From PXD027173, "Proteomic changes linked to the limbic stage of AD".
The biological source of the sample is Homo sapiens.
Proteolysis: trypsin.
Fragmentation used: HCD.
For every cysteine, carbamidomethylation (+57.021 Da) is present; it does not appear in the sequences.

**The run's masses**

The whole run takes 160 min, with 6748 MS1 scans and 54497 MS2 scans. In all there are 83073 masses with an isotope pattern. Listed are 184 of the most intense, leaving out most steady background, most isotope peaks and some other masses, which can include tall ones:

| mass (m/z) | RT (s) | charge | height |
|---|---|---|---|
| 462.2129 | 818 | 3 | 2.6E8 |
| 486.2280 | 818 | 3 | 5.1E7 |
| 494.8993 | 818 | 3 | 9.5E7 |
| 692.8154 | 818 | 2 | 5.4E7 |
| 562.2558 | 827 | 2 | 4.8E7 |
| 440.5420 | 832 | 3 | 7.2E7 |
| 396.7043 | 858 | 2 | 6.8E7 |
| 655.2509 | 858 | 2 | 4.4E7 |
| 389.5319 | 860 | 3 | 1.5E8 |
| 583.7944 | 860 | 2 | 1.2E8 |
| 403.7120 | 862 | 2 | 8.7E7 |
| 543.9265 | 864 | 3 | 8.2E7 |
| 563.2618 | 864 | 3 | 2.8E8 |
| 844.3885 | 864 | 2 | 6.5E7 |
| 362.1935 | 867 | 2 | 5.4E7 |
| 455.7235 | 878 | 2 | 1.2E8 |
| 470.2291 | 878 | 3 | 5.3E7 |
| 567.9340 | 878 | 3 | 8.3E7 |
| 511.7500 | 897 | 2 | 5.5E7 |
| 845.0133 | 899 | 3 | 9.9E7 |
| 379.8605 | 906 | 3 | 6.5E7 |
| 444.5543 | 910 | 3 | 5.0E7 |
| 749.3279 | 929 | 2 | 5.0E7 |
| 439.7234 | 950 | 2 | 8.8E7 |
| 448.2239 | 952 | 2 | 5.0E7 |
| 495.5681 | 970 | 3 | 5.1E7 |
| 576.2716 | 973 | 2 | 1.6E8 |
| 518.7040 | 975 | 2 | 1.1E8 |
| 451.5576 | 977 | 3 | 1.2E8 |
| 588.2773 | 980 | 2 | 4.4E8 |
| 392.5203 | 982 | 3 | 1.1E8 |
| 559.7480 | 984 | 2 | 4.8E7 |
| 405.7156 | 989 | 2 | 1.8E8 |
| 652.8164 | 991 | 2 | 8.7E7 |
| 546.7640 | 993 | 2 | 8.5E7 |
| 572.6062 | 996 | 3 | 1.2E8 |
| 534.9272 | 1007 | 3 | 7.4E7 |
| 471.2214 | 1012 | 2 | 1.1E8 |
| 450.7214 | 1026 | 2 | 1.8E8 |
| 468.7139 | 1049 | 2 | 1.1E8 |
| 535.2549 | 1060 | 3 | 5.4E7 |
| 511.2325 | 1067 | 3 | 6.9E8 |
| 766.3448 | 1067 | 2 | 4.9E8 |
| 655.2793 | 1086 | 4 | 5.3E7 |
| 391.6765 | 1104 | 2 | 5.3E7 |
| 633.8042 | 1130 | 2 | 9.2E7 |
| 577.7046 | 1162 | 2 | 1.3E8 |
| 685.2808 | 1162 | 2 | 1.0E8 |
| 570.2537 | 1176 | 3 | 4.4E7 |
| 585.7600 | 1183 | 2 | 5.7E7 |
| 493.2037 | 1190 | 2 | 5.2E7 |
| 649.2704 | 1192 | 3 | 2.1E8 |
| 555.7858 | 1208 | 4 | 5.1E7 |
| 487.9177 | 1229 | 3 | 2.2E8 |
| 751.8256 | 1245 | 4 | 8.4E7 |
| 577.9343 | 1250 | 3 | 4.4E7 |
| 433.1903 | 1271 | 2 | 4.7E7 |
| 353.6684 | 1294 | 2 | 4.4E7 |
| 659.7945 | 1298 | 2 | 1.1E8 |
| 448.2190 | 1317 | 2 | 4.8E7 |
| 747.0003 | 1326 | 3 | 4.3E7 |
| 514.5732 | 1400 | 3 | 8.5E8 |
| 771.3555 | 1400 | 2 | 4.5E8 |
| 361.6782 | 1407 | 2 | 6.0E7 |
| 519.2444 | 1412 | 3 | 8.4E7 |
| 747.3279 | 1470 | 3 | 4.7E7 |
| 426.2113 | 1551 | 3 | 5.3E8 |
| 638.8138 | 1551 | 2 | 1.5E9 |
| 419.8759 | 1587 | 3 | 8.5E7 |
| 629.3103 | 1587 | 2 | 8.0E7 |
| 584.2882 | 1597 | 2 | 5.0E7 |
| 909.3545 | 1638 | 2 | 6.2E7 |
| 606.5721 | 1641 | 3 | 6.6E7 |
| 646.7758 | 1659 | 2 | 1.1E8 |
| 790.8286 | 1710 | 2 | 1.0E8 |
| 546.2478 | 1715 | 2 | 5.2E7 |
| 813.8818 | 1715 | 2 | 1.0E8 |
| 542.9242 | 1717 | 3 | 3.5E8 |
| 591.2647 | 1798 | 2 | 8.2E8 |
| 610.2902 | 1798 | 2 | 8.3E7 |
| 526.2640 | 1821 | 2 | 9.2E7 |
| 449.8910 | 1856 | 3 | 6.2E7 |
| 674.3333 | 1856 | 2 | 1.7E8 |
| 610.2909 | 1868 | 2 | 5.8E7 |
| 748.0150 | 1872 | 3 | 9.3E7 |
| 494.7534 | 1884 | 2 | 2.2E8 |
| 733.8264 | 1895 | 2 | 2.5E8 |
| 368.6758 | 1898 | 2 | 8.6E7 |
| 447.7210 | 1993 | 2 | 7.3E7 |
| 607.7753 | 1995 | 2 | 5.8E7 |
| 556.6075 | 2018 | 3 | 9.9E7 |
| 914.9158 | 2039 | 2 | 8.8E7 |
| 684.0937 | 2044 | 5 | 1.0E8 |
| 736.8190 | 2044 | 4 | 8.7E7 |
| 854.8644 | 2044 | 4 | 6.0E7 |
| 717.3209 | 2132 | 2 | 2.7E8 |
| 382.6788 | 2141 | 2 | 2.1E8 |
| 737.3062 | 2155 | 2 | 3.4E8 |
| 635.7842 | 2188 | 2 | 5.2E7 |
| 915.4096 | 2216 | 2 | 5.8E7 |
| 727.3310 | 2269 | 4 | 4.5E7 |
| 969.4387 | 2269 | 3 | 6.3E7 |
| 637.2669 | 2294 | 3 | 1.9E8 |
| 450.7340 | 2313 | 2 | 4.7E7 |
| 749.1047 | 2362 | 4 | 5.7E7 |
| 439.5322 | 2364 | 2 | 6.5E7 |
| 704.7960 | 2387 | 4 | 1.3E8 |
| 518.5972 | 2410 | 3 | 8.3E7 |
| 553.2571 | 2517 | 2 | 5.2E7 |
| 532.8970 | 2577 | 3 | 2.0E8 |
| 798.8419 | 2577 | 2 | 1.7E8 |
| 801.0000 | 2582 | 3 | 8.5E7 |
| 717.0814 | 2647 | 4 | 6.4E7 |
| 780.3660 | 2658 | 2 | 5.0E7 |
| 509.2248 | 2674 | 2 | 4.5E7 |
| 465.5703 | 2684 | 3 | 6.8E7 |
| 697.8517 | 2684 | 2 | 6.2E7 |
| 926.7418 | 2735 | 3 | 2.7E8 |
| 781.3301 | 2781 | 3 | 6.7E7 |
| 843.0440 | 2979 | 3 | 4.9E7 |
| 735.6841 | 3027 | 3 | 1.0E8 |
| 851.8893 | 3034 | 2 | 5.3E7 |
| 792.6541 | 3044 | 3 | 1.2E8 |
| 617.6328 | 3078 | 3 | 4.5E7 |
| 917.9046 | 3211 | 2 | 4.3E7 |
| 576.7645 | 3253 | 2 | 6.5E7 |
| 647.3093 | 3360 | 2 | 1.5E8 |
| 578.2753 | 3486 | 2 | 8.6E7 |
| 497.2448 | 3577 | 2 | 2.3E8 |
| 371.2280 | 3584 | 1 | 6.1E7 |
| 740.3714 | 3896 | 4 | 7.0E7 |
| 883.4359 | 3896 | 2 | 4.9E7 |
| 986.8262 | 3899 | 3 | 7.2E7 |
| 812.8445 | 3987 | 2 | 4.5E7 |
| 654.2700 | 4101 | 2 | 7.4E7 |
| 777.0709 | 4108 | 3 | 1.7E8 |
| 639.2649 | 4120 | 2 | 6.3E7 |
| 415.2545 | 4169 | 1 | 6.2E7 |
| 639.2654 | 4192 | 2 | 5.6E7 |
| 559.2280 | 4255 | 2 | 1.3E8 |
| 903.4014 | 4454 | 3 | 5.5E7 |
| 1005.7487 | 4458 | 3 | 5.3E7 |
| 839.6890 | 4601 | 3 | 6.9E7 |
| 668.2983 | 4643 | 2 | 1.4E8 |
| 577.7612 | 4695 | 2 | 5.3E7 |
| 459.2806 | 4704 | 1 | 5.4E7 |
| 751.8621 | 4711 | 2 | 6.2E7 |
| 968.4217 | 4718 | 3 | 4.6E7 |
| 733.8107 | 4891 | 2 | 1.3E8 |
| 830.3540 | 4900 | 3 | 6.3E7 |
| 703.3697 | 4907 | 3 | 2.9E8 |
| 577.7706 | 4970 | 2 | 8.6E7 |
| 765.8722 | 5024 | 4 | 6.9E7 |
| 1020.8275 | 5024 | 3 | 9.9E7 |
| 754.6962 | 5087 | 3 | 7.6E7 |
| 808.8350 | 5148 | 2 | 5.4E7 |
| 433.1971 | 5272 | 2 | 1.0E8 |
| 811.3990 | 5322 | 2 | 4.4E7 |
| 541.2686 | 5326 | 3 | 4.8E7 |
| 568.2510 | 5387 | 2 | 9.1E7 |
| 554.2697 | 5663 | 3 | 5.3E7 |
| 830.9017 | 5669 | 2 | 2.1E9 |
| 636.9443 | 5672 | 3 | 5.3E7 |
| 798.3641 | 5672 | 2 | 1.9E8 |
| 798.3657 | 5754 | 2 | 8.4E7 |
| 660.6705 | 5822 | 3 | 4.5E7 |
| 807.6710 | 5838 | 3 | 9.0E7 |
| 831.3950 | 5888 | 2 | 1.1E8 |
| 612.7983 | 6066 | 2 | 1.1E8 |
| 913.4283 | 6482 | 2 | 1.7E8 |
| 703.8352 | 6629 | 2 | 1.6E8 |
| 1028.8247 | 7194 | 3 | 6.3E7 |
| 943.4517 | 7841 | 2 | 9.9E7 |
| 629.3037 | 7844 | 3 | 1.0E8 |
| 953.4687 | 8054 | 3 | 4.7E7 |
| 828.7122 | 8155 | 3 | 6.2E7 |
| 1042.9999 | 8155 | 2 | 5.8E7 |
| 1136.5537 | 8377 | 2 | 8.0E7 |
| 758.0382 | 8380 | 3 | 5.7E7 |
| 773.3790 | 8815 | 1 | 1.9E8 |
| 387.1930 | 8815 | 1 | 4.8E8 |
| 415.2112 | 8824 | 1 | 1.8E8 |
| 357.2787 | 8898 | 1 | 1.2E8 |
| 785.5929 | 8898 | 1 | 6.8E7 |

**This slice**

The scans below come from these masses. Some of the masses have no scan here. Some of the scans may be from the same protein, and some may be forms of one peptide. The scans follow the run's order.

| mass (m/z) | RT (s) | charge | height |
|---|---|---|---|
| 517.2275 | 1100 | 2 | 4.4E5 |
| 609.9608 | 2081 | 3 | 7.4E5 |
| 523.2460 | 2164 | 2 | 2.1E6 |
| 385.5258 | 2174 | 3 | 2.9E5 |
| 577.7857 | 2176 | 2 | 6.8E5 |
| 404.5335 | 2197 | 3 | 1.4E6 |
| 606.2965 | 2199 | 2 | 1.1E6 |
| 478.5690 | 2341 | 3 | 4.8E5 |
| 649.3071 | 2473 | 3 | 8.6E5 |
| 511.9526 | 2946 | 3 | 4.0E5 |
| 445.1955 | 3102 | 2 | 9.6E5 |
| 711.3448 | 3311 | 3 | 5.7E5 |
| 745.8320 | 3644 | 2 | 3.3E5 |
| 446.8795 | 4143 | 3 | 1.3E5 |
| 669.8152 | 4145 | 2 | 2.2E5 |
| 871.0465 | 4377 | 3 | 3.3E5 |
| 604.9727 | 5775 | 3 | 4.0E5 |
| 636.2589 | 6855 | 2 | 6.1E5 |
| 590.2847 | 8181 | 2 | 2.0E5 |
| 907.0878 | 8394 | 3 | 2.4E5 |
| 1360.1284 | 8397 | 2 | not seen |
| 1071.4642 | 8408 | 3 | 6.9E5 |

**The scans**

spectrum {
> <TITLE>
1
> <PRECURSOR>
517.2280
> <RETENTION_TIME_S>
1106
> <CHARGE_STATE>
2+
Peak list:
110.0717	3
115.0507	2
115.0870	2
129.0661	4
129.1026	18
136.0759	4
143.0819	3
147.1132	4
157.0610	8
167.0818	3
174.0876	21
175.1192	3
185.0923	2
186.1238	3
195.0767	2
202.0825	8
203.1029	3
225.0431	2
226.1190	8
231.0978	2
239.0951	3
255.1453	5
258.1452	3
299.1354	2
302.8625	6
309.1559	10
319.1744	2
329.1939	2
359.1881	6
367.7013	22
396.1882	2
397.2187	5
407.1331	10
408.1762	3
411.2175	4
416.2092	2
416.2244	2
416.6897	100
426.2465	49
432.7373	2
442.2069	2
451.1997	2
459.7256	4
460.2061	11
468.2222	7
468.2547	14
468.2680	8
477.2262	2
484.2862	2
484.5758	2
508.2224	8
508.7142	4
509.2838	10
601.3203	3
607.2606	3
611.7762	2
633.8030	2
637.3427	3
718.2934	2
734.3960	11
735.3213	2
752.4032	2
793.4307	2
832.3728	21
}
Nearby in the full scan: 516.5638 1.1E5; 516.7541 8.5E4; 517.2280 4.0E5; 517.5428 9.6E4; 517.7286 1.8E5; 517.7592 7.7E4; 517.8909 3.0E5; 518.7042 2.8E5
Fragment matches: y1 +R (175.12); y3 +PG (329.19); y4 +P (426.25); y5 +T[Phospho] (607.26); y6 +Q (735.32); y7 +P (832.37); y7++ (416.69); y8++ +S (460.21); b2 +NS (202.08); b3 +P (299.14); y5-H3PO4 (509.28); y5-H3PO4++ (255.15); y6-H3PO4 (637.34); y6-NH3 (718.29); y6-H3PO4++ (319.17); y7-H3PO4 (734.40); y7-H3PO4++ (367.70); y7-NH3++ (408.18); y8-H3PO4++ (411.22); y8-H2O++ (451.20); a2 (174.09); p-H2O++ (508.22); p-NH3++ (508.71); int SP-H2O (167.08); int SP (185.09); int PQ (226.12); int PQT[Phospho] (407.13)
First choice: NSPQT[Phospho]PPGR (prob. 0.99)
From: GTPase-activating Rap/Ran-GAP domain-like protein 3 (GARNL3, Q5VVW2)

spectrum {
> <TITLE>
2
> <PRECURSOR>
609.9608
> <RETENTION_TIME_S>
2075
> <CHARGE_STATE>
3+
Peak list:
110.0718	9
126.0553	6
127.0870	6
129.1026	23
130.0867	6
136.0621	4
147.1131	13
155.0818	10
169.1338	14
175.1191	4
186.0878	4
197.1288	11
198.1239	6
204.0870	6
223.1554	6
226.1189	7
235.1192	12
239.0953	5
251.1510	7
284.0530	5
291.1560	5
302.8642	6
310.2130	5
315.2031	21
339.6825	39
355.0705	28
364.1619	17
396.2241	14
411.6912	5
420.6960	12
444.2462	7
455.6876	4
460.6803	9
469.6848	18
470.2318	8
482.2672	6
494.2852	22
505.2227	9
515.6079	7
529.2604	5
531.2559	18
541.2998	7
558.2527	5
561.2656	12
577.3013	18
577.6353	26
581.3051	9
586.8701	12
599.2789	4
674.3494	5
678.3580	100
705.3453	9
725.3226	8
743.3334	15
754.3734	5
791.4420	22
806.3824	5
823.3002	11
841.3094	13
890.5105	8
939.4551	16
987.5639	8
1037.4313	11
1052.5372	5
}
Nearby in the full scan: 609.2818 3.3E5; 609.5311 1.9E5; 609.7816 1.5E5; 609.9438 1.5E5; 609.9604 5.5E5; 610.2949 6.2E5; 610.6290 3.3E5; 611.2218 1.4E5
Fragment matches: y1 +K (147.11); y3 +PA (315.20); y4 +E (444.25); y5 +H (581.31); y5++ (291.16); y6 +P (678.36); y6++ (339.68); y7 +L (791.44); y7++ (396.22); y8 +V (890.51); y9 +P (987.56); y9++ (494.29); y13++ (674.35); b2 +AN (186.09); b8 (841.31); b9++ +P (469.68); b10 +V (1037.43); y1-H2O (129.10); y1-NH3 (130.09); b5-H3PO4 (470.23); b6-H3PO4 (599.28); b8-H3PO4 (743.33); b8-H2O (823.30); b9-H3PO4++ (420.70); b9-H2O++ (460.68); b10-H3PO4 (939.46); b11-H3PO4 (1052.54); p-H3PO4+++ (577.30); int PV-CO (169.13); int PV (197.13); int PH (235.12); int PVL (310.21); int PHE (364.16); imm. H (110.07); p-H3PO4+++ isotope (577.64)
First choice: ANS[Phospho]KSEGSPVLPHEPAK (prob. 0.85); ANSKS[Phospho]EGSPVLPHEPAK (prob. 0.10)
The fragments leave the site open.
From: TRAF2 and NCK-interacting protein kinase (TNIK, Q9UKE5)

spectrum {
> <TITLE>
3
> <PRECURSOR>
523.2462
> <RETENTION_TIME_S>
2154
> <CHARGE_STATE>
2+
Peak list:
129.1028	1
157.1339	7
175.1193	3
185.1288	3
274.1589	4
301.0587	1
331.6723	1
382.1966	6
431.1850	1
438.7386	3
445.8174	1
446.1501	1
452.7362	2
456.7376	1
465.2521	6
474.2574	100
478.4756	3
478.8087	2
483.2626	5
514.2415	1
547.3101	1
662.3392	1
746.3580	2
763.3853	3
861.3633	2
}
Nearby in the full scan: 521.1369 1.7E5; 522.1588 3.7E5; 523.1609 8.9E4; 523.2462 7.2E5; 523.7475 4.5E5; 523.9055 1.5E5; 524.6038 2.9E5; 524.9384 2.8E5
Fragment matches: y1 +R (175.12); y6 (861.36); y6++ (431.19); b2 +AL (185.13); y4-H3PO4 (547.31); y4-H3PO4++ (274.16); y5-H3PO4 (662.34); y5-H3PO4++ (331.67); y6-H3PO4 (763.39); y6-H3PO4++ (382.20); y7-H3PO4++ (438.74); a2 (157.13); p-H3PO4++ (474.26); p-H2O++ (514.24)
First choice: ALTDS[Phospho]FRR (prob. 0.99)
From: Sorcin (SRI, P30626)

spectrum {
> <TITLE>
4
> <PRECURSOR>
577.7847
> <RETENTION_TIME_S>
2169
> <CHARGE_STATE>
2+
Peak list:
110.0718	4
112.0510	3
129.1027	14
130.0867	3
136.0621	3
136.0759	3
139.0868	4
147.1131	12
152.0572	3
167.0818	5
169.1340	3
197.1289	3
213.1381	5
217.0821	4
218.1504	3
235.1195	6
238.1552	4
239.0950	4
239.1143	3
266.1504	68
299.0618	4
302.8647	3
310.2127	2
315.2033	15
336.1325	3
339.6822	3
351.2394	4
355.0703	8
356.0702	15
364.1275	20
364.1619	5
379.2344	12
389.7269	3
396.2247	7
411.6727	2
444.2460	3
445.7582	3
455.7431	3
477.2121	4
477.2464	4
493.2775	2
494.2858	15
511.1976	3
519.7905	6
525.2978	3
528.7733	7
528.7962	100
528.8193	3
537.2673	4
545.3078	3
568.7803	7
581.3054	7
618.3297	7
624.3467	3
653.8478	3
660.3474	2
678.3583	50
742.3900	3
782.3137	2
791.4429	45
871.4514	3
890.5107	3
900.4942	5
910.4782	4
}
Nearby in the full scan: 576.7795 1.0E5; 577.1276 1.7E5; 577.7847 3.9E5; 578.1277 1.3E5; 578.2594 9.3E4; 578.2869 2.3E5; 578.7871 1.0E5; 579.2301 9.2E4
Against scan 2, the neutral mass is about 673.31 Da lighter. Recurring here: that scan's y4, y5, y6, y6++, y7, y7++, y8 and y9++. Moved by the same mass: scan 2's b10 to 364.13 (b3 here).
Fragment matches: y1 +K (147.11); y2 +A (218.15); y3 +P (315.20); y4 +E (444.25); y5 +H (581.31); y6 +P (678.36); y6++ (339.68); y7 +L (791.44); y7++ (396.22); y8 +V (890.51); y8++ (445.76); y9++ +P (494.29); b3 +S[Phospho]PV (364.13); b4 +L (477.21); y1-H2O (129.10); y1-NH3 (130.09); y6-H2O (660.35); b2-H3PO4 (167.08); b3-H3PO4 (266.15); b4-H3PO4 (379.23); b7-H3PO4 (742.39); b9-H3PO4 (910.48); b9-H3PO4++ (455.74); a3 (336.13); p-H3PO4++ (528.80); p-H2O++ (568.78); int PV-CO (169.13); int PV (197.13); int PH (235.12); int PVL (310.21); int PHE (364.16); int LPHE (477.25); imm. H (110.07)
First choice: S[Phospho]PVLPHEPAK (prob. 0.99)
From: TRAF2 and NCK-interacting protein kinase (TNIK, Q9UKE5)

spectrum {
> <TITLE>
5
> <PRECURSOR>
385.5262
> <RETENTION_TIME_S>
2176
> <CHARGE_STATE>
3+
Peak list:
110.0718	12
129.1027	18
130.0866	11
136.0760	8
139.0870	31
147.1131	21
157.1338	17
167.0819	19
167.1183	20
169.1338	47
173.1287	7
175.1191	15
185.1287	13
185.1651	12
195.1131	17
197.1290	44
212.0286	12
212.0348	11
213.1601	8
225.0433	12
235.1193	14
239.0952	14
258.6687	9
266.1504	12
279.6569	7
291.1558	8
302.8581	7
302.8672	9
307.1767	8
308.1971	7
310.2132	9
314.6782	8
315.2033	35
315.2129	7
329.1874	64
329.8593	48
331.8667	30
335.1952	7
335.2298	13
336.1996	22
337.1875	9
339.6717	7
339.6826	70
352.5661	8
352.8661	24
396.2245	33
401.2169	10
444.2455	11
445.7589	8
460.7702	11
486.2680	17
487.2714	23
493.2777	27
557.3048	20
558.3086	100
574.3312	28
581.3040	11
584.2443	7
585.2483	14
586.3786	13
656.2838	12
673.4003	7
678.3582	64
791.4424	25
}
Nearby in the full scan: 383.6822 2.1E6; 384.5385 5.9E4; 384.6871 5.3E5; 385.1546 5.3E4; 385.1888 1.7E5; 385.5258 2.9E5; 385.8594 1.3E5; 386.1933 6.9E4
Same neutral mass as scan 4, at another charge and at about the same time. Recurring here: that scan's y3, y4, y5, y6, y6++, y7, y7++ and y8++.
Fragment matches: y1 +K (147.11); y3 +PA (315.20); y4 +E (444.25); y5 +H (581.30); y5++ (291.16); y6 +P (678.36); y6++ (339.68); y7 +L (791.44); y7++ (396.22); y8++ +V (445.76); y9+++ +P (329.86); y1-H2O (129.10); y1-NH3 (130.09); b2-H3PO4 (167.08); b3-H3PO4 (266.15); b6-H3PO4++ (307.18); p-H3PO4+++ (352.87); int PVL (310.21); imm. H (110.07)
First choice: S[Phospho]PVLPHEPAK (prob. 0.99)
From: TRAF2 and NCK-interacting protein kinase (TNIK, Q9UKE5)

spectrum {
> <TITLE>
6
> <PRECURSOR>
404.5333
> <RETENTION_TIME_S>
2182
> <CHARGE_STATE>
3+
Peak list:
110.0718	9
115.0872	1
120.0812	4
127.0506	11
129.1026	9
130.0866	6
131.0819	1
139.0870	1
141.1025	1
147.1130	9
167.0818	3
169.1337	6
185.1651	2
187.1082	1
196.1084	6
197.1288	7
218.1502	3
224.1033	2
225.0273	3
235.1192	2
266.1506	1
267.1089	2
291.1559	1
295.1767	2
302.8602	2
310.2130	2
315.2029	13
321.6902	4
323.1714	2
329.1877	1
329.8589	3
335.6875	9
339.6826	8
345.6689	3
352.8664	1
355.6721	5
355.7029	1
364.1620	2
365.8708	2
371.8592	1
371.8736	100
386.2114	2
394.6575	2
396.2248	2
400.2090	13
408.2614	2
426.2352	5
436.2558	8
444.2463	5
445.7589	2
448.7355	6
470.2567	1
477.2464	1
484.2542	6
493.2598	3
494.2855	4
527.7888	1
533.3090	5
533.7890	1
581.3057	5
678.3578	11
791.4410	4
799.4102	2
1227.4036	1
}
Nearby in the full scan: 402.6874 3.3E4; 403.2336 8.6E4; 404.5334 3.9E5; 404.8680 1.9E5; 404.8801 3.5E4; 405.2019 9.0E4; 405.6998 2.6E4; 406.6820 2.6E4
Relative to scan 5, the neutral mass is about 57.02 Da heavier. Recurring here: scan 5's y5, y5++, y6, y6++, y7, y7++, y8++ and y9+++.
Fragment matches: y1 +K (147.11); y2 +A (218.15); y3 +P (315.20); y4 +E (444.25); y5 +H (581.31); y5++ (291.16); y6 +P (678.36); y6++ (339.68); y7 +L (791.44); y7++ (396.22); y8++ +V (445.76); y9++ +P (494.29); y9+++ (329.86); b2 +GS[Phospho] (225.03); y1-H2O (129.10); y1-NH3 (130.09); y4-H2O (426.24); b2-H3PO4 (127.05); b3-H3PO4 (224.10); b4-H3PO4 (323.17); b5-H3PO4 (436.26); b6-H3PO4 (533.31); b7-H3PO4++ (335.69); b8-H3PO4 (799.41); b8-H3PO4++ (400.21); b9-H3PO4++ (448.74); b10-H3PO4++ (484.25); p-H3PO4+++ (371.87); int PV-CO (169.13); int PV (197.13); int PH (235.12); int HE (267.11); int PVL (310.21); int PHE (364.16); int LPHE (477.25); imm. H (110.07)
First choice: GS[Phospho]PVLPHEPAK (prob. 0.99)
From: TRAF2 and NCK-interacting protein kinase (TNIK, Q9UKE5)

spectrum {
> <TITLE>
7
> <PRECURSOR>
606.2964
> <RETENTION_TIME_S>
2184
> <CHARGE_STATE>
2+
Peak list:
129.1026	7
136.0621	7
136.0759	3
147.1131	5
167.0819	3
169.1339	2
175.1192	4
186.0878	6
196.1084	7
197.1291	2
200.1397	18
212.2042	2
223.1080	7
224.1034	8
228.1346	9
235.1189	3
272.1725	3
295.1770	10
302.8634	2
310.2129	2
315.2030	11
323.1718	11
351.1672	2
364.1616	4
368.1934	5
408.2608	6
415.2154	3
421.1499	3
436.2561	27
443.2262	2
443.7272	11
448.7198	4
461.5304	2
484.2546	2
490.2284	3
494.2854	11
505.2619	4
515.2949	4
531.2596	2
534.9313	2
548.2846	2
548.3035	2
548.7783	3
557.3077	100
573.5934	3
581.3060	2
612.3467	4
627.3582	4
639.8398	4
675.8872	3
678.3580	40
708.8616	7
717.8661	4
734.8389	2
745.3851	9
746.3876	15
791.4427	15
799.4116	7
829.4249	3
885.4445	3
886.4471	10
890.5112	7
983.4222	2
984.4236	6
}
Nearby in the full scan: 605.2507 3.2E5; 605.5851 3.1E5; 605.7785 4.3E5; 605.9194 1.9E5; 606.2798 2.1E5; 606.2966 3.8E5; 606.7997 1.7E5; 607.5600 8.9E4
The same neutral mass as scan 6, at another charge and at about the same time. The peaks in common include that scan's y1, y3, y5, y6, y7 and y9++.
Fragment matches: y1 +K (147.11); y3 +PA (315.20); y5 +HE (581.31); y6 +P (678.36); y7 +L (791.44); y8 +V (890.51); y9++ +P (494.29); b4 (421.15); y1-H2O (129.10); y2-H2O (200.14); b3-H3PO4 (224.10); b4-H3PO4 (323.17); b5-H3PO4 (436.26); b8-H3PO4 (799.41); b10-H3PO4++ (484.25); p-H3PO4++ (557.31); int PV-CO (169.13); int PV (197.13); int PH (235.12); int PVL (310.21); int PHE (364.16)
First choice: GS[Phospho]PVLPHEPAK (prob. 0.99)
From: TRAF2 and NCK-interacting protein kinase (TNIK, Q9UKE5)

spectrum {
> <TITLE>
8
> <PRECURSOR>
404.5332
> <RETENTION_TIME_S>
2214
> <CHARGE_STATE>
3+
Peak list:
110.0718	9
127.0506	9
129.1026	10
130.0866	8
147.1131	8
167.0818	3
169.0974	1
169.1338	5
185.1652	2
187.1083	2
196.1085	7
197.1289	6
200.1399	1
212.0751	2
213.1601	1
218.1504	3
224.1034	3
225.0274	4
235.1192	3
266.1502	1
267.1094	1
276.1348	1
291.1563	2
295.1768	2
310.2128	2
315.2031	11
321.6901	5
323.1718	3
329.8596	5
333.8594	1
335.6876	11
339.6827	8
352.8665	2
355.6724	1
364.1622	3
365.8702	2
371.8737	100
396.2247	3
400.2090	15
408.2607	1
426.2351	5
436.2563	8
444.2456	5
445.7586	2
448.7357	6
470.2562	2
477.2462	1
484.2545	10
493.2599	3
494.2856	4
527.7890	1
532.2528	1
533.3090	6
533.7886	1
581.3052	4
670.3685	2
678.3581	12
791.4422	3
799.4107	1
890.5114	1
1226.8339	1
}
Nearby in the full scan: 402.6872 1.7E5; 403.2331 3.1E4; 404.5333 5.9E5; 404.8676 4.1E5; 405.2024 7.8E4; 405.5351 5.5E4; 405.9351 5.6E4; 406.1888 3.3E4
Same precursor as scan 6. Recurring here: scan 6's y5++, y6, y6++, y7, y7++, y8++, y9++ and y9+++.
Fragment matches: y1 +K (147.11); y2 +A (218.15); y3 +P (315.20); y4 +E (444.25); y5 +H (581.31); y5++ (291.16); y6 +P (678.36); y6++ (339.68); y7 +L (791.44); y7++ (396.22); y8 +V (890.51); y8++ (445.76); y9++ +P (494.29); y9+++ (329.86); b2 +GS[Phospho] (225.03); y1-H2O (129.10); y1-NH3 (130.09); y2-H2O (200.14); y4-H2O (426.24); b2-H3PO4 (127.05); b3-H3PO4 (224.10); b4-H3PO4 (323.17); b5-H3PO4 (436.26); b6-H3PO4 (533.31); b7-H3PO4 (670.37); b7-H3PO4++ (335.69); b8-H3PO4 (799.41); b8-H3PO4++ (400.21); b9-H3PO4++ (448.74); b10-H3PO4++ (484.25); p-H3PO4+++ (371.87); int PA (169.10); int PV-CO (169.13); int VL-CO (185.17); int PV (197.13); int VL (213.16); int PH (235.12); int HE (267.11); int PVL (310.21); int PHE (364.16); int LPHE (477.25); int PHEPA (532.25); imm. H (110.07)
First choice: GS[Phospho]PVLPHEPAK (prob. 0.99)
From: TRAF2 and NCK-interacting protein kinase (TNIK, Q9UKE5)

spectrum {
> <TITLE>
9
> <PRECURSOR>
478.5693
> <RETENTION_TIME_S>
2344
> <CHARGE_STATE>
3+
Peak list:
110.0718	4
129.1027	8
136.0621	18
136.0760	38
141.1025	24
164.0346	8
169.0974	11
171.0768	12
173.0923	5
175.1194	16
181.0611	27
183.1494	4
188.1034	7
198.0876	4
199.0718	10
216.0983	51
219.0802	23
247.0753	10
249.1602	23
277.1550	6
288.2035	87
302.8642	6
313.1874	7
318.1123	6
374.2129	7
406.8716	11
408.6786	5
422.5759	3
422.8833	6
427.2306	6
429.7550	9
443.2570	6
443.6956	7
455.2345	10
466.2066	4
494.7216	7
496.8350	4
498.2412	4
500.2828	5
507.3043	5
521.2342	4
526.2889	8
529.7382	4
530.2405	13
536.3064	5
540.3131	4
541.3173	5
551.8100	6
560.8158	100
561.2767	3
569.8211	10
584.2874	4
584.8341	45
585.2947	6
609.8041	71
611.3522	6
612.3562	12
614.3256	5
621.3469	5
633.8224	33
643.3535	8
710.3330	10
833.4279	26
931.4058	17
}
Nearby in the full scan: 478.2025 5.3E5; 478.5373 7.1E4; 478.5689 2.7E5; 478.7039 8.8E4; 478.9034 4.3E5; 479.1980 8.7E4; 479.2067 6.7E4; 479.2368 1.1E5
Fragment matches: y1 +R (175.12); y2 +L (288.20); y4 +PD (500.28); y5 +N (614.33); y9++ (561.28); y10++ +P (609.80); y10+++ (406.87); b2 +SQ (216.10); y10-H3PO4++ (560.82); b2-H2O (198.09); b2-NH3 (199.07); a2 (188.10)
First choice: SQPIRAS[Phospho]NPDLR (prob. 0.99)
From: TRAF2 and NCK-interacting protein kinase (TNIK, Q9UKE5)

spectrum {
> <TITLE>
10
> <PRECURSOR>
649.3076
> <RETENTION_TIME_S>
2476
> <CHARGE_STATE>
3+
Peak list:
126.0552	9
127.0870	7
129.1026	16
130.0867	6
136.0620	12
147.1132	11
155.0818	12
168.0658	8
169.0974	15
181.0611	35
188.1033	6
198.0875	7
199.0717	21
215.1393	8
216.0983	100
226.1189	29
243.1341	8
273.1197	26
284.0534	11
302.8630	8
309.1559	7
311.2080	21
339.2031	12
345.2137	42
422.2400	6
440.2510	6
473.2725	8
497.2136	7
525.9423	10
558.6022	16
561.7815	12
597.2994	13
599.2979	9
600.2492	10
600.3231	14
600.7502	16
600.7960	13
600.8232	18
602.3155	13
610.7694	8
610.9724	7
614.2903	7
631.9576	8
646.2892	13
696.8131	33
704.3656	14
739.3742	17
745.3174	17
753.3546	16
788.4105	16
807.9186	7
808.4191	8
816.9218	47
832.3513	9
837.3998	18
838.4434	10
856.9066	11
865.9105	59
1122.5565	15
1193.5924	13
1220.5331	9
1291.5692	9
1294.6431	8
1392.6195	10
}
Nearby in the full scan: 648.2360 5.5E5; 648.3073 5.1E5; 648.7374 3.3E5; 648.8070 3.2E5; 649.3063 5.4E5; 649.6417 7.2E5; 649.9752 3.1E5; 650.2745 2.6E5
Fragment matches: y1 +K (147.11); y3 +PT (345.21); y4 +Q (473.27); y5 +E (602.32); y6 +H (739.37); y7 +V (838.44); y10 +SQS[Phospho] (1220.53); y10++ (610.77); y11 +A (1291.57); y11++ (646.29); y12 +T (1392.62); y12++ (696.81); y13++ +L (753.35); y15++ +PA (837.40); y15+++ (558.60); y16++ +G (865.91); b2 +SQ (216.10); b3 +G (273.12); y1-H2O (129.10); y1-NH3 (130.09); y10-H3PO4 (1122.56); y10-H3PO4++ (561.78); y11-H3PO4 (1193.59); y11-H3PO4++ (597.30); y12-H3PO4 (1294.64); y13-H3PO4++ (704.37); y15-H3PO4++ (788.41); y16-H3PO4++ (816.92); y16-H2O++ (856.91); b2-H2O (198.09); b2-NH3 (199.07); a2 (188.10); int GP-CO (127.09); int GP (155.08); int PA (169.10); int LT (215.14); int QP (226.12); int GPAL (339.20)
First choice: SQGPALTASQS[Phospho]VHEQPTK (prob. 0.60); SQGPALTAS[Phospho]QSVHEQPTK (prob. 0.35)
The fragments leave the site open.
From: TRAF2 and NCK-interacting protein kinase (TNIK, Q9UKE5)

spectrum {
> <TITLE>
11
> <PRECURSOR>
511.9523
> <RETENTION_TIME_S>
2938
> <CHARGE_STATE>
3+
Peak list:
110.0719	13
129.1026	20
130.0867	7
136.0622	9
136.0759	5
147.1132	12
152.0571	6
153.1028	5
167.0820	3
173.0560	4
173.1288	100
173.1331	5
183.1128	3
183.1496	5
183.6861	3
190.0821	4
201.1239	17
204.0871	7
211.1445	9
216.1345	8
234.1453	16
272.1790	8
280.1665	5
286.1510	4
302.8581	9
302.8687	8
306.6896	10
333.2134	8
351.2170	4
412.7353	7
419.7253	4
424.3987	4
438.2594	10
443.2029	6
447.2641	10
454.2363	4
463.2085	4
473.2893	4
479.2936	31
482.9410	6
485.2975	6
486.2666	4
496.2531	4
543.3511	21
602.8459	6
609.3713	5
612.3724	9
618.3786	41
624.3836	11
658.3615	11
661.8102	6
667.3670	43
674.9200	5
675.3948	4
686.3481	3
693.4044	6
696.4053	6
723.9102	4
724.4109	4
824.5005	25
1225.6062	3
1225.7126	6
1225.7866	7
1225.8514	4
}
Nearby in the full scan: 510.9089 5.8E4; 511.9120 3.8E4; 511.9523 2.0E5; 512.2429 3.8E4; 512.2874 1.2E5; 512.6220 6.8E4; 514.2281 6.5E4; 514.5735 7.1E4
Fragment matches: y1 +K (147.11); y2 +S (234.15); y3 +V (333.21); y5 +PL (543.35); y5++ (272.18); y7++ +KS[Phospho] (419.73); y10++ +RPL (602.85); y11++ +E (667.37); y12++ +I (723.91); y12+++ (482.94); b2 +SI (201.12); b4 +ER (486.27); b6 +PL (696.41); b7 +K (824.50); b8++ +S[Phospho] (496.25); y1-H2O (129.10); y1-NH3 (130.09); y2-H2O (216.13); y6-H3PO4 (612.37); y6-H3PO4++ (306.69); y11-H3PO4++ (618.38); y11-H2O++ (658.36); y12-H3PO4++ (674.92); b2-H2O (183.11); b8-H3PO4++ (447.26); a2 (173.13); p-H3PO4+++ (479.29); int PL-CO (183.15); int PL (211.14); int ER (286.15); y12++ isotope (724.41)
First choice: SIERPLKS[Phospho]PLVSK (prob. 0.99)
From: GTPase-activating Rap/Ran-GAP domain-like protein 3 (GARNL3, Q5VVW2)

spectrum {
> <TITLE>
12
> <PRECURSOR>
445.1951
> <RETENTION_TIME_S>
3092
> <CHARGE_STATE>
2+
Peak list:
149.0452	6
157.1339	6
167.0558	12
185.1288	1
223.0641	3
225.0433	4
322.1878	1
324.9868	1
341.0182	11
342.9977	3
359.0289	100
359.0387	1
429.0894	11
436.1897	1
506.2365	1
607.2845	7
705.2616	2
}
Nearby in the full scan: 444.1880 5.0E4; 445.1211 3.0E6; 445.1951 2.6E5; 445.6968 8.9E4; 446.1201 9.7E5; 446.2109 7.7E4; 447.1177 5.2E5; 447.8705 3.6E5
Fragment matches: y2 +FR (322.19); y5 +TDS[Phospho] (705.26); b2 +AL (185.13); y4-H3PO4 (506.24); y5-H3PO4 (607.28); a2 (157.13); p-H2O++ (436.19)
First choice: ALTDS[Phospho]FR (prob. 0.50); ALT[Phospho]DSFR (prob. 0.40)
The fragments leave the site open.
From: Sorcin (SRI, P30626)

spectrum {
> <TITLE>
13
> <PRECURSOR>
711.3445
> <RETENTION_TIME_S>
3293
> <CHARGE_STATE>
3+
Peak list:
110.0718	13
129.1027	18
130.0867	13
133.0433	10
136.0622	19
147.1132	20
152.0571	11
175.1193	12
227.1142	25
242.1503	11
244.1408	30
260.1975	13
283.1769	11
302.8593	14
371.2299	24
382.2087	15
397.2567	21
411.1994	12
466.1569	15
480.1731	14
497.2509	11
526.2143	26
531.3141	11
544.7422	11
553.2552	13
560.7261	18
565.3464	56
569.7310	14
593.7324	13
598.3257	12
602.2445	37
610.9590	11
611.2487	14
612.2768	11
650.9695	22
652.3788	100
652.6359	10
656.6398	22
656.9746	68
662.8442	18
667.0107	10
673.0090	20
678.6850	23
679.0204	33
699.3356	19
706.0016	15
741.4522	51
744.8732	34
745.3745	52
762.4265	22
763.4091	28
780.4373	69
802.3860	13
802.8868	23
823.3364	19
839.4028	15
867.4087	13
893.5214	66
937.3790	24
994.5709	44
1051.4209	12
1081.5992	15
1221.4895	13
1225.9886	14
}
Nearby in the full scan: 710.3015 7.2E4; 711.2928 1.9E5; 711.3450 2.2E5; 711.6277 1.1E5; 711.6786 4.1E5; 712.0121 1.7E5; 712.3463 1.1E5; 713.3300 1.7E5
Fragment matches: y1 +K (147.11); y2 +L (260.20); y3 +H (397.26); y5 +PA (565.35); y5++ (283.18); y6 +S (652.38); y7 +Q (780.44); y8 +L (893.52); y9 +T (994.57); y10 +S (1081.60); y11++ +N (598.33); b2 +SR (244.14); b7 (823.34); b8 +N (937.38); b9 +N (1051.42); b9++ (526.21); b10++ +S (569.73); y1-H2O (129.10); y1-NH3 (130.09); y7-H2O (762.43); y7-NH3 (763.41); y7-NH3++ (382.21); b2-NH3 (227.11); b4-NH3 (411.20); b5-H3PO4 (497.25); b6-H3PO4 (612.28); b8-H3PO4 (839.40); b10-H2O++ (560.73); b11-H2O (1221.49); b11-H2O++ (611.25); p-H3PO4+++ (678.69); int LQ (242.15); imm. H (110.07); p-H3PO4+++ isotope (679.02)
First choice: SRPSS[Phospho]DLNNSTLQSPAHLK (prob. 0.60); SRPS[Phospho]SDLNNSTLQSPAHLK (prob. 0.35)
The fragments leave the site open.
From: Serine/threonine-protein kinase MARK1 (MARK1, Q9P0L2)

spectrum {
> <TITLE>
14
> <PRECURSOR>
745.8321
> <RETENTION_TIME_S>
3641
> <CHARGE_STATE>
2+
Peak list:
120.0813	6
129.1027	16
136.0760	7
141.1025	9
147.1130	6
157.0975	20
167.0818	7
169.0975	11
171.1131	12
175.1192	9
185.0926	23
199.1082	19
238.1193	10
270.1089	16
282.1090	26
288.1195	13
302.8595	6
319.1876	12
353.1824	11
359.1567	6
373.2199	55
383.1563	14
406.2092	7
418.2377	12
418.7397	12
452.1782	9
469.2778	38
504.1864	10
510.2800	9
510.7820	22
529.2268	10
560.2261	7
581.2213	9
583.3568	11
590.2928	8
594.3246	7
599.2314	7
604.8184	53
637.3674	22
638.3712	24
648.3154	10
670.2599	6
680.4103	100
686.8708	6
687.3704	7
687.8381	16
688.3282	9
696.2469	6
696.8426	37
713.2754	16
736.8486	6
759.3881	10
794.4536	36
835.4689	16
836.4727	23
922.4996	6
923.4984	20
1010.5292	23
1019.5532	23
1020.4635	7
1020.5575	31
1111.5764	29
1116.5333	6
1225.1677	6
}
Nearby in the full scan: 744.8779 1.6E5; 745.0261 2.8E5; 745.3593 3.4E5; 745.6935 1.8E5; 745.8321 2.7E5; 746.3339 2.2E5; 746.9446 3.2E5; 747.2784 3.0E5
Fragment matches: y1 +R (175.12); y3 +PT (373.22); y5 +PL (583.36); y6 +P (680.41); y7 +N (794.45); y8 +E (923.50); y9 +S (1010.53); y10 +T (1111.58); y11++ +P (604.82); y4-NH3 (469.28); b3-H3PO4 (282.11); b4-H3PO4 (383.16); b6-H3PO4 (599.23); b7-H3PO4 (713.28); b10-H3PO4 (1020.46); p-H3PO4++ (696.84); int PT-CO (171.11); int PT (199.11); int PTSEN (529.23)
First choice: S[Phospho]DPTSENPPLPTR (prob. 0.99)
From: TRAF2 and NCK-interacting protein kinase (TNIK, Q9UKE5)

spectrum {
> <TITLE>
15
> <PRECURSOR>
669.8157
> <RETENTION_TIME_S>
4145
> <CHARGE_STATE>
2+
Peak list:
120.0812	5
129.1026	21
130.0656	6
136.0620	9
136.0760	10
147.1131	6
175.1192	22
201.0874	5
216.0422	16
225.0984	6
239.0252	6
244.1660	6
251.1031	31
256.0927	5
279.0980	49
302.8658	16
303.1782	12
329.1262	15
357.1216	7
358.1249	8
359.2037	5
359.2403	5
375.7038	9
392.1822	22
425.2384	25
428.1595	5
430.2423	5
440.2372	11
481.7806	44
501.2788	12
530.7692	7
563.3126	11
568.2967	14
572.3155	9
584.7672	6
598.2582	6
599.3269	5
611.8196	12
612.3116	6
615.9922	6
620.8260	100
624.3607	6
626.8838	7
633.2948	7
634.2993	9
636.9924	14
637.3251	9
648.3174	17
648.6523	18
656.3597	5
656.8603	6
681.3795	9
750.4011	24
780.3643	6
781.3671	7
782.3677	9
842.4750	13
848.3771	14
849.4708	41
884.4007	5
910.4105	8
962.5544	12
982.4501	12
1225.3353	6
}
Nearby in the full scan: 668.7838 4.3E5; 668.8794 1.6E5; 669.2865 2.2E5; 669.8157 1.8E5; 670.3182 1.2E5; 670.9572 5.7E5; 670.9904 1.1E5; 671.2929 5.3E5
Fragment matches: y1 +R (175.12); y2 +Q (303.18); y3 +H (440.24); y4 +Q (568.30); y5 +L (681.38); y6 +S[Phospho] (848.38); y8++ +LV (530.77); b2 +DY (279.10); b3 +L (392.18); y6-H3PO4 (750.40); y6-H3PO4++ (375.70); y7-H3PO4 (849.47); y7-H3PO4++ (425.24); y8-H3PO4 (962.55); y8-H3PO4++ (481.78); y9-H3PO4++ (563.31); a2 (251.10); p-H3PO4++ (620.83); imm. Y (136.08)
First choice: DYLVS[Phospho]LQHQR (prob. 0.99)
From: TRAF2 and NCK-interacting protein kinase (TNIK, Q9UKE5)

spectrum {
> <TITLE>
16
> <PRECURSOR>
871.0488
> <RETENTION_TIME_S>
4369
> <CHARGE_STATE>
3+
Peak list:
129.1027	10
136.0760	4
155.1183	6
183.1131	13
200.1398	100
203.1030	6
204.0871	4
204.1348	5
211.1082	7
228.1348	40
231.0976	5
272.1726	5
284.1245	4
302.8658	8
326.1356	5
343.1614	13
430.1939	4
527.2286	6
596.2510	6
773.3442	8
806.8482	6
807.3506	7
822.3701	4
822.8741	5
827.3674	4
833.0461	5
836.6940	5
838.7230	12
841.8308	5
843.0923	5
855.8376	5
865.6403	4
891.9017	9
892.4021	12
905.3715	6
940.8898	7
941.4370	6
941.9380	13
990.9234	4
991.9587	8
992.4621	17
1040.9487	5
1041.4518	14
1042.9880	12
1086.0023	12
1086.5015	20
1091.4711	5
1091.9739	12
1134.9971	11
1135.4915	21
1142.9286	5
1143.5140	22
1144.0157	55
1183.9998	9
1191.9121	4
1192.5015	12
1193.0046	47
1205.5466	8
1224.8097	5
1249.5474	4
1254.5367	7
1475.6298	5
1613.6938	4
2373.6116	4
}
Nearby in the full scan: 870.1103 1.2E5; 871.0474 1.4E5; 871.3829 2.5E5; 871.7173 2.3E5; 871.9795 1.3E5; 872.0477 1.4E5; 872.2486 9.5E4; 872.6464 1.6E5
Fragment matches: y2 +GK (204.13); y4 +CY (527.23); y13++ (855.84); y14++ +V (905.37); y15++ +A (940.89); y17++ +TV (1040.95); y18++ +T (1091.47); y19++ +S (1135.00); y20++ +D (1192.50); b2 +NL (228.13); b3 +D (343.16); b4 +S (430.19); y1-H2O (129.10); y5-H3PO4 (596.25); y12-H3PO4 (1475.63); y13-H3PO4++ (806.85); y15-H3PO4++ (891.90); y16-H3PO4++ (941.44); y17-H3PO4++ (991.96); y19-H3PO4++ (1086.00); y20-H3PO4++ (1143.51); b2-NH3 (211.11); b3-NH3 (326.14); a2 (200.14); int TT (203.10); imm. Y (136.08); y13-H3PO4++ isotope (807.35); y15-H3PO4++ isotope (892.40); y16-H3PO4++ isotope (941.94); y17-H3PO4++ isotope (992.46); y19-H3PO4++ isotope (1086.50); y18++ isotope (1091.97); y19++ isotope (1135.49); y20-H3PO4++ isotope (1144.02)
First choice: NLDSTTVAVHGEEIYCKS[Phospho]CYGK (prob. 0.99)
From: Cysteine and glycine-rich protein 1 (CSRP1, P21291)

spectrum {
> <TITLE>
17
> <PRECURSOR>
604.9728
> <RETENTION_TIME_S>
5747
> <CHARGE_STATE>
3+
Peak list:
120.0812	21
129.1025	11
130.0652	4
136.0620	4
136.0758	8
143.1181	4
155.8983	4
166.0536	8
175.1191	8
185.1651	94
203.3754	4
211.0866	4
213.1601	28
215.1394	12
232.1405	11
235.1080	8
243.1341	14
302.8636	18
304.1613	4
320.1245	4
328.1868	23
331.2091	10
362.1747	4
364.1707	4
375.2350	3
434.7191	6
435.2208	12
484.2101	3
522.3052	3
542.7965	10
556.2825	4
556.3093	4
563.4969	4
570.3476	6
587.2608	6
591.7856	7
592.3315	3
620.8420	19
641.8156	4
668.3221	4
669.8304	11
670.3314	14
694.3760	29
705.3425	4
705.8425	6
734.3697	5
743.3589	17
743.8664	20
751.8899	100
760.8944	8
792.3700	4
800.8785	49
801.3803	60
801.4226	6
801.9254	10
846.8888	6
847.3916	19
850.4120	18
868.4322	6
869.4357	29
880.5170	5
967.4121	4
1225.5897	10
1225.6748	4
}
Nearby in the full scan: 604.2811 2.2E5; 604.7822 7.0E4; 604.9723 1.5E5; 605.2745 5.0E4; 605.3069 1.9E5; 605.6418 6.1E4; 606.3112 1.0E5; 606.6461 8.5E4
Fragment matches: y1 +R (175.12); y2 +G (232.14); y3 +V (331.21); y5 +RT[Phospho] (668.32); y10++ (591.79); y12++ +GV (669.83); y13++ +F (743.36); y14++ +D (800.88); y15++ +V (850.41); b2 +LV (213.16); b3 +D (328.19); y5-H3PO4 (570.35); y10-H3PO4++ (542.80); y11-H3PO4++ (592.33); y12-H3PO4++ (620.84); y13-H3PO4++ (694.38); y14-H3PO4++ (751.89); y14-NH3++ (792.37); y15-H3PO4++ (801.42); a2 (185.17); int DFG (320.12); imm. F (120.08); y12++ isotope (670.33); y13++ isotope (743.87); y14++ isotope (801.38); y15-H3PO4++ isotope (801.93)
First choice: LVDFGVSAQLDRT[Phospho]VGR (prob. 0.85); LVDFGVS[Phospho]AQLDRTVGR (prob. 0.15)
The fragments leave the site open.
From: TRAF2 and NCK-interacting protein kinase (TNIK, Q9UKE5) (or a close relative)

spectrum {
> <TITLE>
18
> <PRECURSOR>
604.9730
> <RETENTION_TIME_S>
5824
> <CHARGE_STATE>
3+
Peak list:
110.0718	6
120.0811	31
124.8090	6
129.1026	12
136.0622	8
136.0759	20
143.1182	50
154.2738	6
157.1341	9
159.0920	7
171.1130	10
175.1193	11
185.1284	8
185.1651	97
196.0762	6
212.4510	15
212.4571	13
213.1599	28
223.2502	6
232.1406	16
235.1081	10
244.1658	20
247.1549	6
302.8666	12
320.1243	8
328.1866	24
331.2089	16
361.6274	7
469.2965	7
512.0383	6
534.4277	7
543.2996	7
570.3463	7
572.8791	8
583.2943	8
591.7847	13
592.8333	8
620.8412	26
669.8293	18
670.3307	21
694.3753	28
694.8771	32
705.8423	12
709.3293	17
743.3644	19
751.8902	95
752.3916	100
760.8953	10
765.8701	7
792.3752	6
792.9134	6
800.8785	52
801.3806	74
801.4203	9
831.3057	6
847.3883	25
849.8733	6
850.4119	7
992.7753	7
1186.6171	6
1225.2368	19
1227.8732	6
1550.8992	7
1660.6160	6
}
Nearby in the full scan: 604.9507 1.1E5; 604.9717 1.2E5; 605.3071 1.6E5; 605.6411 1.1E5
Same precursor as scan 17. Recurring here: scan 17's y1, y2, y3, y10++, y12++, y13++, y14++ and y15++.
Fragment matches: y1 +R (175.12); y2 +G (232.14); y3 +V (331.21); y10++ (591.78); y12++ +GV (669.83); y13++ +F (743.36); y14++ +D (800.88); y15++ +V (850.41); b2 +LV (213.16); b3 +D (328.19); y5-H3PO4 (570.35); y12-H3PO4++ (620.84); y13-H3PO4++ (694.38); y14-H3PO4++ (751.89); y15-H3PO4++ (801.42); a2 (185.17); int DFG (320.12); imm. F (120.08); y12++ isotope (670.33); y13-H3PO4++ isotope (694.88); y14-H3PO4++ isotope (752.39); y14++ isotope (801.38)
First choice: LVDFGVSAQLDRT[Phospho]VGR (prob. 0.60); LVDFGVS[Phospho]AQLDRTVGR (prob. 0.40)
The fragments leave the site open.
From: TRAF2 and NCK-interacting protein kinase (TNIK, Q9UKE5) (or a close relative)

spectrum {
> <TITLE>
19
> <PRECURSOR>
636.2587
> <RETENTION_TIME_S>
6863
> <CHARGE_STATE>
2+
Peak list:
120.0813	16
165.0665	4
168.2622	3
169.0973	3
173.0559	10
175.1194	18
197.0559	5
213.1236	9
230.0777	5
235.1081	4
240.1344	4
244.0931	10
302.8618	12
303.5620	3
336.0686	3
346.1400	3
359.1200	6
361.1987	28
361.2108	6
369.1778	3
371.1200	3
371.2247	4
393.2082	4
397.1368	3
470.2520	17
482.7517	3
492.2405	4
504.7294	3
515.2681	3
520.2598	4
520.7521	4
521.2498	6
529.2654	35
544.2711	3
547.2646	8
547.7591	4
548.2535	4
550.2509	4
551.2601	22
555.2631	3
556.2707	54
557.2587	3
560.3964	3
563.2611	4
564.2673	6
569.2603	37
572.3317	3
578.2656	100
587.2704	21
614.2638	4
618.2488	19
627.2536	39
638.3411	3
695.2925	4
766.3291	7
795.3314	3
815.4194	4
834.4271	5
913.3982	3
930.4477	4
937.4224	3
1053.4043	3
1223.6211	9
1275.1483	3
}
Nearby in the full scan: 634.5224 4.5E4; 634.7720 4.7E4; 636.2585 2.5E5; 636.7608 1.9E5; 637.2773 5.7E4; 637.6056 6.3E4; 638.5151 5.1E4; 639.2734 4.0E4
Fragment matches: nothing assigned
First choice: unidentified

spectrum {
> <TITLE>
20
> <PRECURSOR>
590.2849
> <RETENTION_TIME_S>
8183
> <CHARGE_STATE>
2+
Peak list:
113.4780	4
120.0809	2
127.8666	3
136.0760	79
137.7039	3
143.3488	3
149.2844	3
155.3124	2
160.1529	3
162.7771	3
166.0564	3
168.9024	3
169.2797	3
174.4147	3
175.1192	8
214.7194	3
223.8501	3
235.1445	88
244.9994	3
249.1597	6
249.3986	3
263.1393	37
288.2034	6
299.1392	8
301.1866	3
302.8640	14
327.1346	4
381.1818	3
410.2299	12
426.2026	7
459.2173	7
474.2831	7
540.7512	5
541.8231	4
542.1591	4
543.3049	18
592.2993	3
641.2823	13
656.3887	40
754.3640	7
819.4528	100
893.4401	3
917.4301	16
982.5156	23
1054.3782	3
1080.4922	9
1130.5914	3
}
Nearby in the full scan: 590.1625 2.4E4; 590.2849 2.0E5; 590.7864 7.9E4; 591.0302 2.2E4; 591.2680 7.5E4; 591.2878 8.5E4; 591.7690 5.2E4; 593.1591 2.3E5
Fragment matches: y1 +R (175.12); y2 +L (288.20); y3 +W (474.28); y4 +S[Phospho] (641.28); y5 +L (754.36); y6 +Y (917.43); y6++ (459.22); y7 +Y (1080.49); y7++ (540.75); b2 +VY (263.14); b3 +Y (426.20); y4-H3PO4 (543.30); y5-H3PO4 (656.39); y6-H3PO4 (819.45); y6-H3PO4++ (410.23); y7-H3PO4 (982.52); a2 (235.14); int YY-CO (299.14); int YY (327.13); imm. Y (136.08)
First choice: VYYLS[Phospho]WLR (prob. 0.99)
From: TRAF2 and NCK-interacting protein kinase (TNIK, Q9UKE5) (or a close relative)

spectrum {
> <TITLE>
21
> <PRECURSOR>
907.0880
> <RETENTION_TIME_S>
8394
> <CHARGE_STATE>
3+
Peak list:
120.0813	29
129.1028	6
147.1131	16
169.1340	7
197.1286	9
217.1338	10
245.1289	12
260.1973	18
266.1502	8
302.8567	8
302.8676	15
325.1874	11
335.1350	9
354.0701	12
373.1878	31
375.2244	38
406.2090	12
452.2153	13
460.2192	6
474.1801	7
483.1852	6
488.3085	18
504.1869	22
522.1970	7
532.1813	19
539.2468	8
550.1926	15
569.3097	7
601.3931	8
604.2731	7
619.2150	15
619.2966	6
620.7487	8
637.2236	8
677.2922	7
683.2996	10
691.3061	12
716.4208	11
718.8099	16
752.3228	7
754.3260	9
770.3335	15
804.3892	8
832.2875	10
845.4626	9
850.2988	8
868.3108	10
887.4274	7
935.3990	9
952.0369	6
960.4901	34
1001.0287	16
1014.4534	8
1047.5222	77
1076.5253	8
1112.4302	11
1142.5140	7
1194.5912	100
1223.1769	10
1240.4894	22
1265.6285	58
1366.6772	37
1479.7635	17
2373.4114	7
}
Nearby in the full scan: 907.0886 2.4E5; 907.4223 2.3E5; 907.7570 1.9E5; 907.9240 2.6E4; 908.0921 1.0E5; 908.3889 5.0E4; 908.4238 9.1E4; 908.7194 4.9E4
Fragment matches: y1 +K (147.11); y2 +L (260.20); y3 +D (375.22); y4 +I (488.31); y5 +I (601.39); y6 +D (716.42); y7 +E (845.46); y8 +D (960.49); y9 +S (1047.52); y10 +F (1194.59); y11 +A (1265.63); y12 +T (1366.68); y13 +L (1479.76); b3 +EGS[Phospho] (354.07); b5 +PV (550.19); b6 +S (637.22); b9 +GSS (868.31); b11 +PF (1112.43); b12 +Q (1240.49); y1-H2O (129.10); y20-H2O++ (1076.53); b5-H3PO4 (452.22); b5-H2O (532.18); b6-H3PO4 (539.25); b6-H2O (619.22); b8-H3PO4 (683.30); b9-H3PO4 (770.33); b9-H2O (850.30); b11-H3PO4 (1014.45); b12-H3PO4 (1142.51); a5 (522.20); int PV-CO (169.13); int PV (197.13); int PF-CO (217.13); int PF (245.13); int PFQ (373.19); int SPFQ (460.22); imm. F (120.08)
First choice: EGS[Phospho]PVSGSSPFQLTAFSDEDIIDLK (prob. 0.99)
From: GTPase-activating Rap/Ran-GAP domain-like protein 3 (GARNL3, Q5VVW2)

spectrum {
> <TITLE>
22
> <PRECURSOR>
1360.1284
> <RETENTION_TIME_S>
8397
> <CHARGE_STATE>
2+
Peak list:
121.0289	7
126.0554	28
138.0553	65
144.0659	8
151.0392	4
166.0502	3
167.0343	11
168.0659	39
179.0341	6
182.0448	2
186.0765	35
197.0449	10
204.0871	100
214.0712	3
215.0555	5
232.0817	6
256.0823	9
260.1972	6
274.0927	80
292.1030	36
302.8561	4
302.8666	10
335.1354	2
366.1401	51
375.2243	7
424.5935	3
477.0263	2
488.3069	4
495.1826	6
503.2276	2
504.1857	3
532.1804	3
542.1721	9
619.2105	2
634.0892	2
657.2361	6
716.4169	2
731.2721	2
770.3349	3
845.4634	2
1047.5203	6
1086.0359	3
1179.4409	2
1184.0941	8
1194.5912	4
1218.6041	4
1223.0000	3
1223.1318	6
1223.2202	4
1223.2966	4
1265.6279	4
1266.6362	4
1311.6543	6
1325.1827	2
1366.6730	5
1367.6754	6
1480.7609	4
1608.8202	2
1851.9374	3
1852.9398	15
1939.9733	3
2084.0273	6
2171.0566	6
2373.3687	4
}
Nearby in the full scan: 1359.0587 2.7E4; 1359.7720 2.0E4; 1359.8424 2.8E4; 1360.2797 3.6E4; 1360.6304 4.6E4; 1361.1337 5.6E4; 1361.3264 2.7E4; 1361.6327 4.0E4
The same neutral mass as scan 21, at another charge and at about the same time. Shared peaks include that scan's y3, y4, y6, y7, y9, y10, y11 and y12.
Fragment matches: y2 +LK (260.20); y3 +D (375.22); y4 +I (488.31); y6 +DI (716.42); y7 +E (845.46); y9 +SD (1047.52); y10 +F (1194.59); y11 +A (1265.63); y12 +T (1366.67); y16 (1851.94); b5-H2O (532.18); b6-H2O (619.21); b9-H3PO4 (770.33); y11 isotope (1266.64); y12 isotope (1367.68)
First choice: EGS[Phospho]PVSGSSPFQLTAFSDEDIIDLK (prob. 0.85)
From: GTPase-activating Rap/Ran-GAP domain-like protein 3 (GARNL3, Q5VVW2)

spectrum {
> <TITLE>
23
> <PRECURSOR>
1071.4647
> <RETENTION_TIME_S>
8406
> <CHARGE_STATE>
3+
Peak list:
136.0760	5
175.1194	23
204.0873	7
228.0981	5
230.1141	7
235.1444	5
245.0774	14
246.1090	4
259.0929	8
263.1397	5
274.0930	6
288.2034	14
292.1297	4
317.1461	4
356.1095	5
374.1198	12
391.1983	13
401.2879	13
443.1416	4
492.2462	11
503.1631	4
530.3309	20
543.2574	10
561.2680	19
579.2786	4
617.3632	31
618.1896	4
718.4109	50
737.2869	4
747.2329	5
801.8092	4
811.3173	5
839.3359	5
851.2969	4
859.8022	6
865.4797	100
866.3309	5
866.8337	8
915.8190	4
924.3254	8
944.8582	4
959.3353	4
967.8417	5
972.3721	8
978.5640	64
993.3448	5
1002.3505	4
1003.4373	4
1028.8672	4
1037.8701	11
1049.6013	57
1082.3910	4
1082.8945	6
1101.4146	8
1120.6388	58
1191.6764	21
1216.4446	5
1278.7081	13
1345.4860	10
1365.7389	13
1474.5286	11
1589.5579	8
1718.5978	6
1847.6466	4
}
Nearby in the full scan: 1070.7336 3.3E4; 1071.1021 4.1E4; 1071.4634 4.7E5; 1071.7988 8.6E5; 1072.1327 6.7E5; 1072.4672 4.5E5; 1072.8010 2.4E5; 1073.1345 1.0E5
Fragment matches: y1 +R (175.12); y2 +L (288.20); y3 +L (401.29); y4 +E (530.33); y5 +S (617.36); y6 +T (718.41); y7 +F (865.48); y8 +L (978.56); y9 +A (1049.60); y10 +A (1120.64); y11 +A (1191.68); y12 +S (1278.71); y13 +S (1365.74); b2 +VY (263.14); b3 +Q (391.20); b4 +T (492.25); b8 (972.37); b9 +E (1101.41); b10 +D (1216.44); b11 +E (1345.49); b12 +E (1474.53); b13 +D (1589.56); b14 +E (1718.60); b15 +E (1847.65); b5-H3PO4 (561.27); b7-H2O (839.34); b9-H3PO4 (1003.44); a2 (235.14); int SSA-H2O (228.10); int QT (230.11); int DE (245.08); int SSA (246.11); int EE (259.09); int YQ (292.13); int SSAA (317.15); int EDE-H2O (356.11); int EDE (374.12); int EDEE (503.16); imm. Y (136.08)
First choice: VYQTS[Phospho]PTDEDEEDEESSAAALFTSELLR (prob. 0.75); VYQTSPT[Phospho]DEDEEDEESSAAALFTSELLR (prob. 0.20)
The fragments leave the site open.
From: TRAF2 and NCK-interacting protein kinase (TNIK, Q9UKE5)

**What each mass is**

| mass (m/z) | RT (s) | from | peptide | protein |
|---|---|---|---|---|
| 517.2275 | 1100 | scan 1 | NSPQT[Phospho]PPGR | GARNL3 |
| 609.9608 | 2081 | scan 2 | ANS[Phospho]KSEGSPVLPHEPAK (site uncertain) | TNIK |
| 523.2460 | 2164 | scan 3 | ALTDS[Phospho]FRR | SRI |
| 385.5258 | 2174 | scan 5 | S[Phospho]PVLPHEPAK | TNIK |
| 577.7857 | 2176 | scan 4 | S[Phospho]PVLPHEPAK | TNIK |
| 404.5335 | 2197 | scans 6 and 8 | GS[Phospho]PVLPHEPAK | TNIK |
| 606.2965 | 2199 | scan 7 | GS[Phospho]PVLPHEPAK | TNIK |
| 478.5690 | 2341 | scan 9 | SQPIRAS[Phospho]NPDLR | TNIK |
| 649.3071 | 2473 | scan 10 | SQGPALTASQS[Phospho]VHEQPTK (site uncertain) | TNIK |
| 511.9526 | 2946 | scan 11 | SIERPLKS[Phospho]PLVSK | GARNL3 |
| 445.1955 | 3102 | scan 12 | ALTDS[Phospho]FR (site uncertain) | SRI |
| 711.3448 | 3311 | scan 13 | SRPSS[Phospho]DLNNSTLQSPAHLK (site uncertain) | MARK1 |
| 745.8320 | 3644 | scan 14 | S[Phospho]DPTSENPPLPTR | TNIK |
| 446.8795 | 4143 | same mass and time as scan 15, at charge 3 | DYLVS[Phospho]LQHQR | TNIK |
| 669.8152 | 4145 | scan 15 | DYLVS[Phospho]LQHQR | TNIK |
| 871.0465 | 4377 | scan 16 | NLDSTTVAVHGEEIYCKS[Phospho]CYGK | CSRP1 |
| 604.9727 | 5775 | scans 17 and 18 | LVDFGVSAQLDRT[Phospho]VGR (site uncertain) | TNIK (or a close relative) |
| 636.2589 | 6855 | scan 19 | unknown | - |
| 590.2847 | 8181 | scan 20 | VYYLS[Phospho]WLR | TNIK (or a close relative) |
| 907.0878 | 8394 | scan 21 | EGS[Phospho]PVSGSSPFQLTAFSDEDIIDLK | GARNL3 |
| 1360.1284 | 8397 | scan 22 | EGS[Phospho]PVSGSSPFQLTAFSDEDIIDLK | GARNL3 |
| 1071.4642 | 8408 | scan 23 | VYQTS[Phospho]PTDEDEEDEESSAAALFTSELLR (site uncertain) | TNIK |

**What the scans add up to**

- Scans 1, 11, 21 and 22: 3 peptides of GTPase-activating Rap/Ran-GAP domain-like protein 3 (GARNL3, Q5VVW2). These scans cover residues 823-831, 862-874 and 989-1013 of its 1013 residues.
- Scans 2, 4, 5, 6, 7, 8, 9, 10, 14, 15, 17, 18, 20 and 23: 10 peptides of TRAF2 and NCK-interacting protein kinase (TNIK, Q9UKE5). These scans cover residues 169-184, 498-507, 600-617, 640-652, 701-712, 762-778, 981-1008 and 1112-1119 of its 1360 residues. 2 of the peptides could also come from a close relative.
- Scans 3 and 12: 2 peptides of Sorcin (SRI, P30626). These scans cover residues 168-175 of its 198 residues.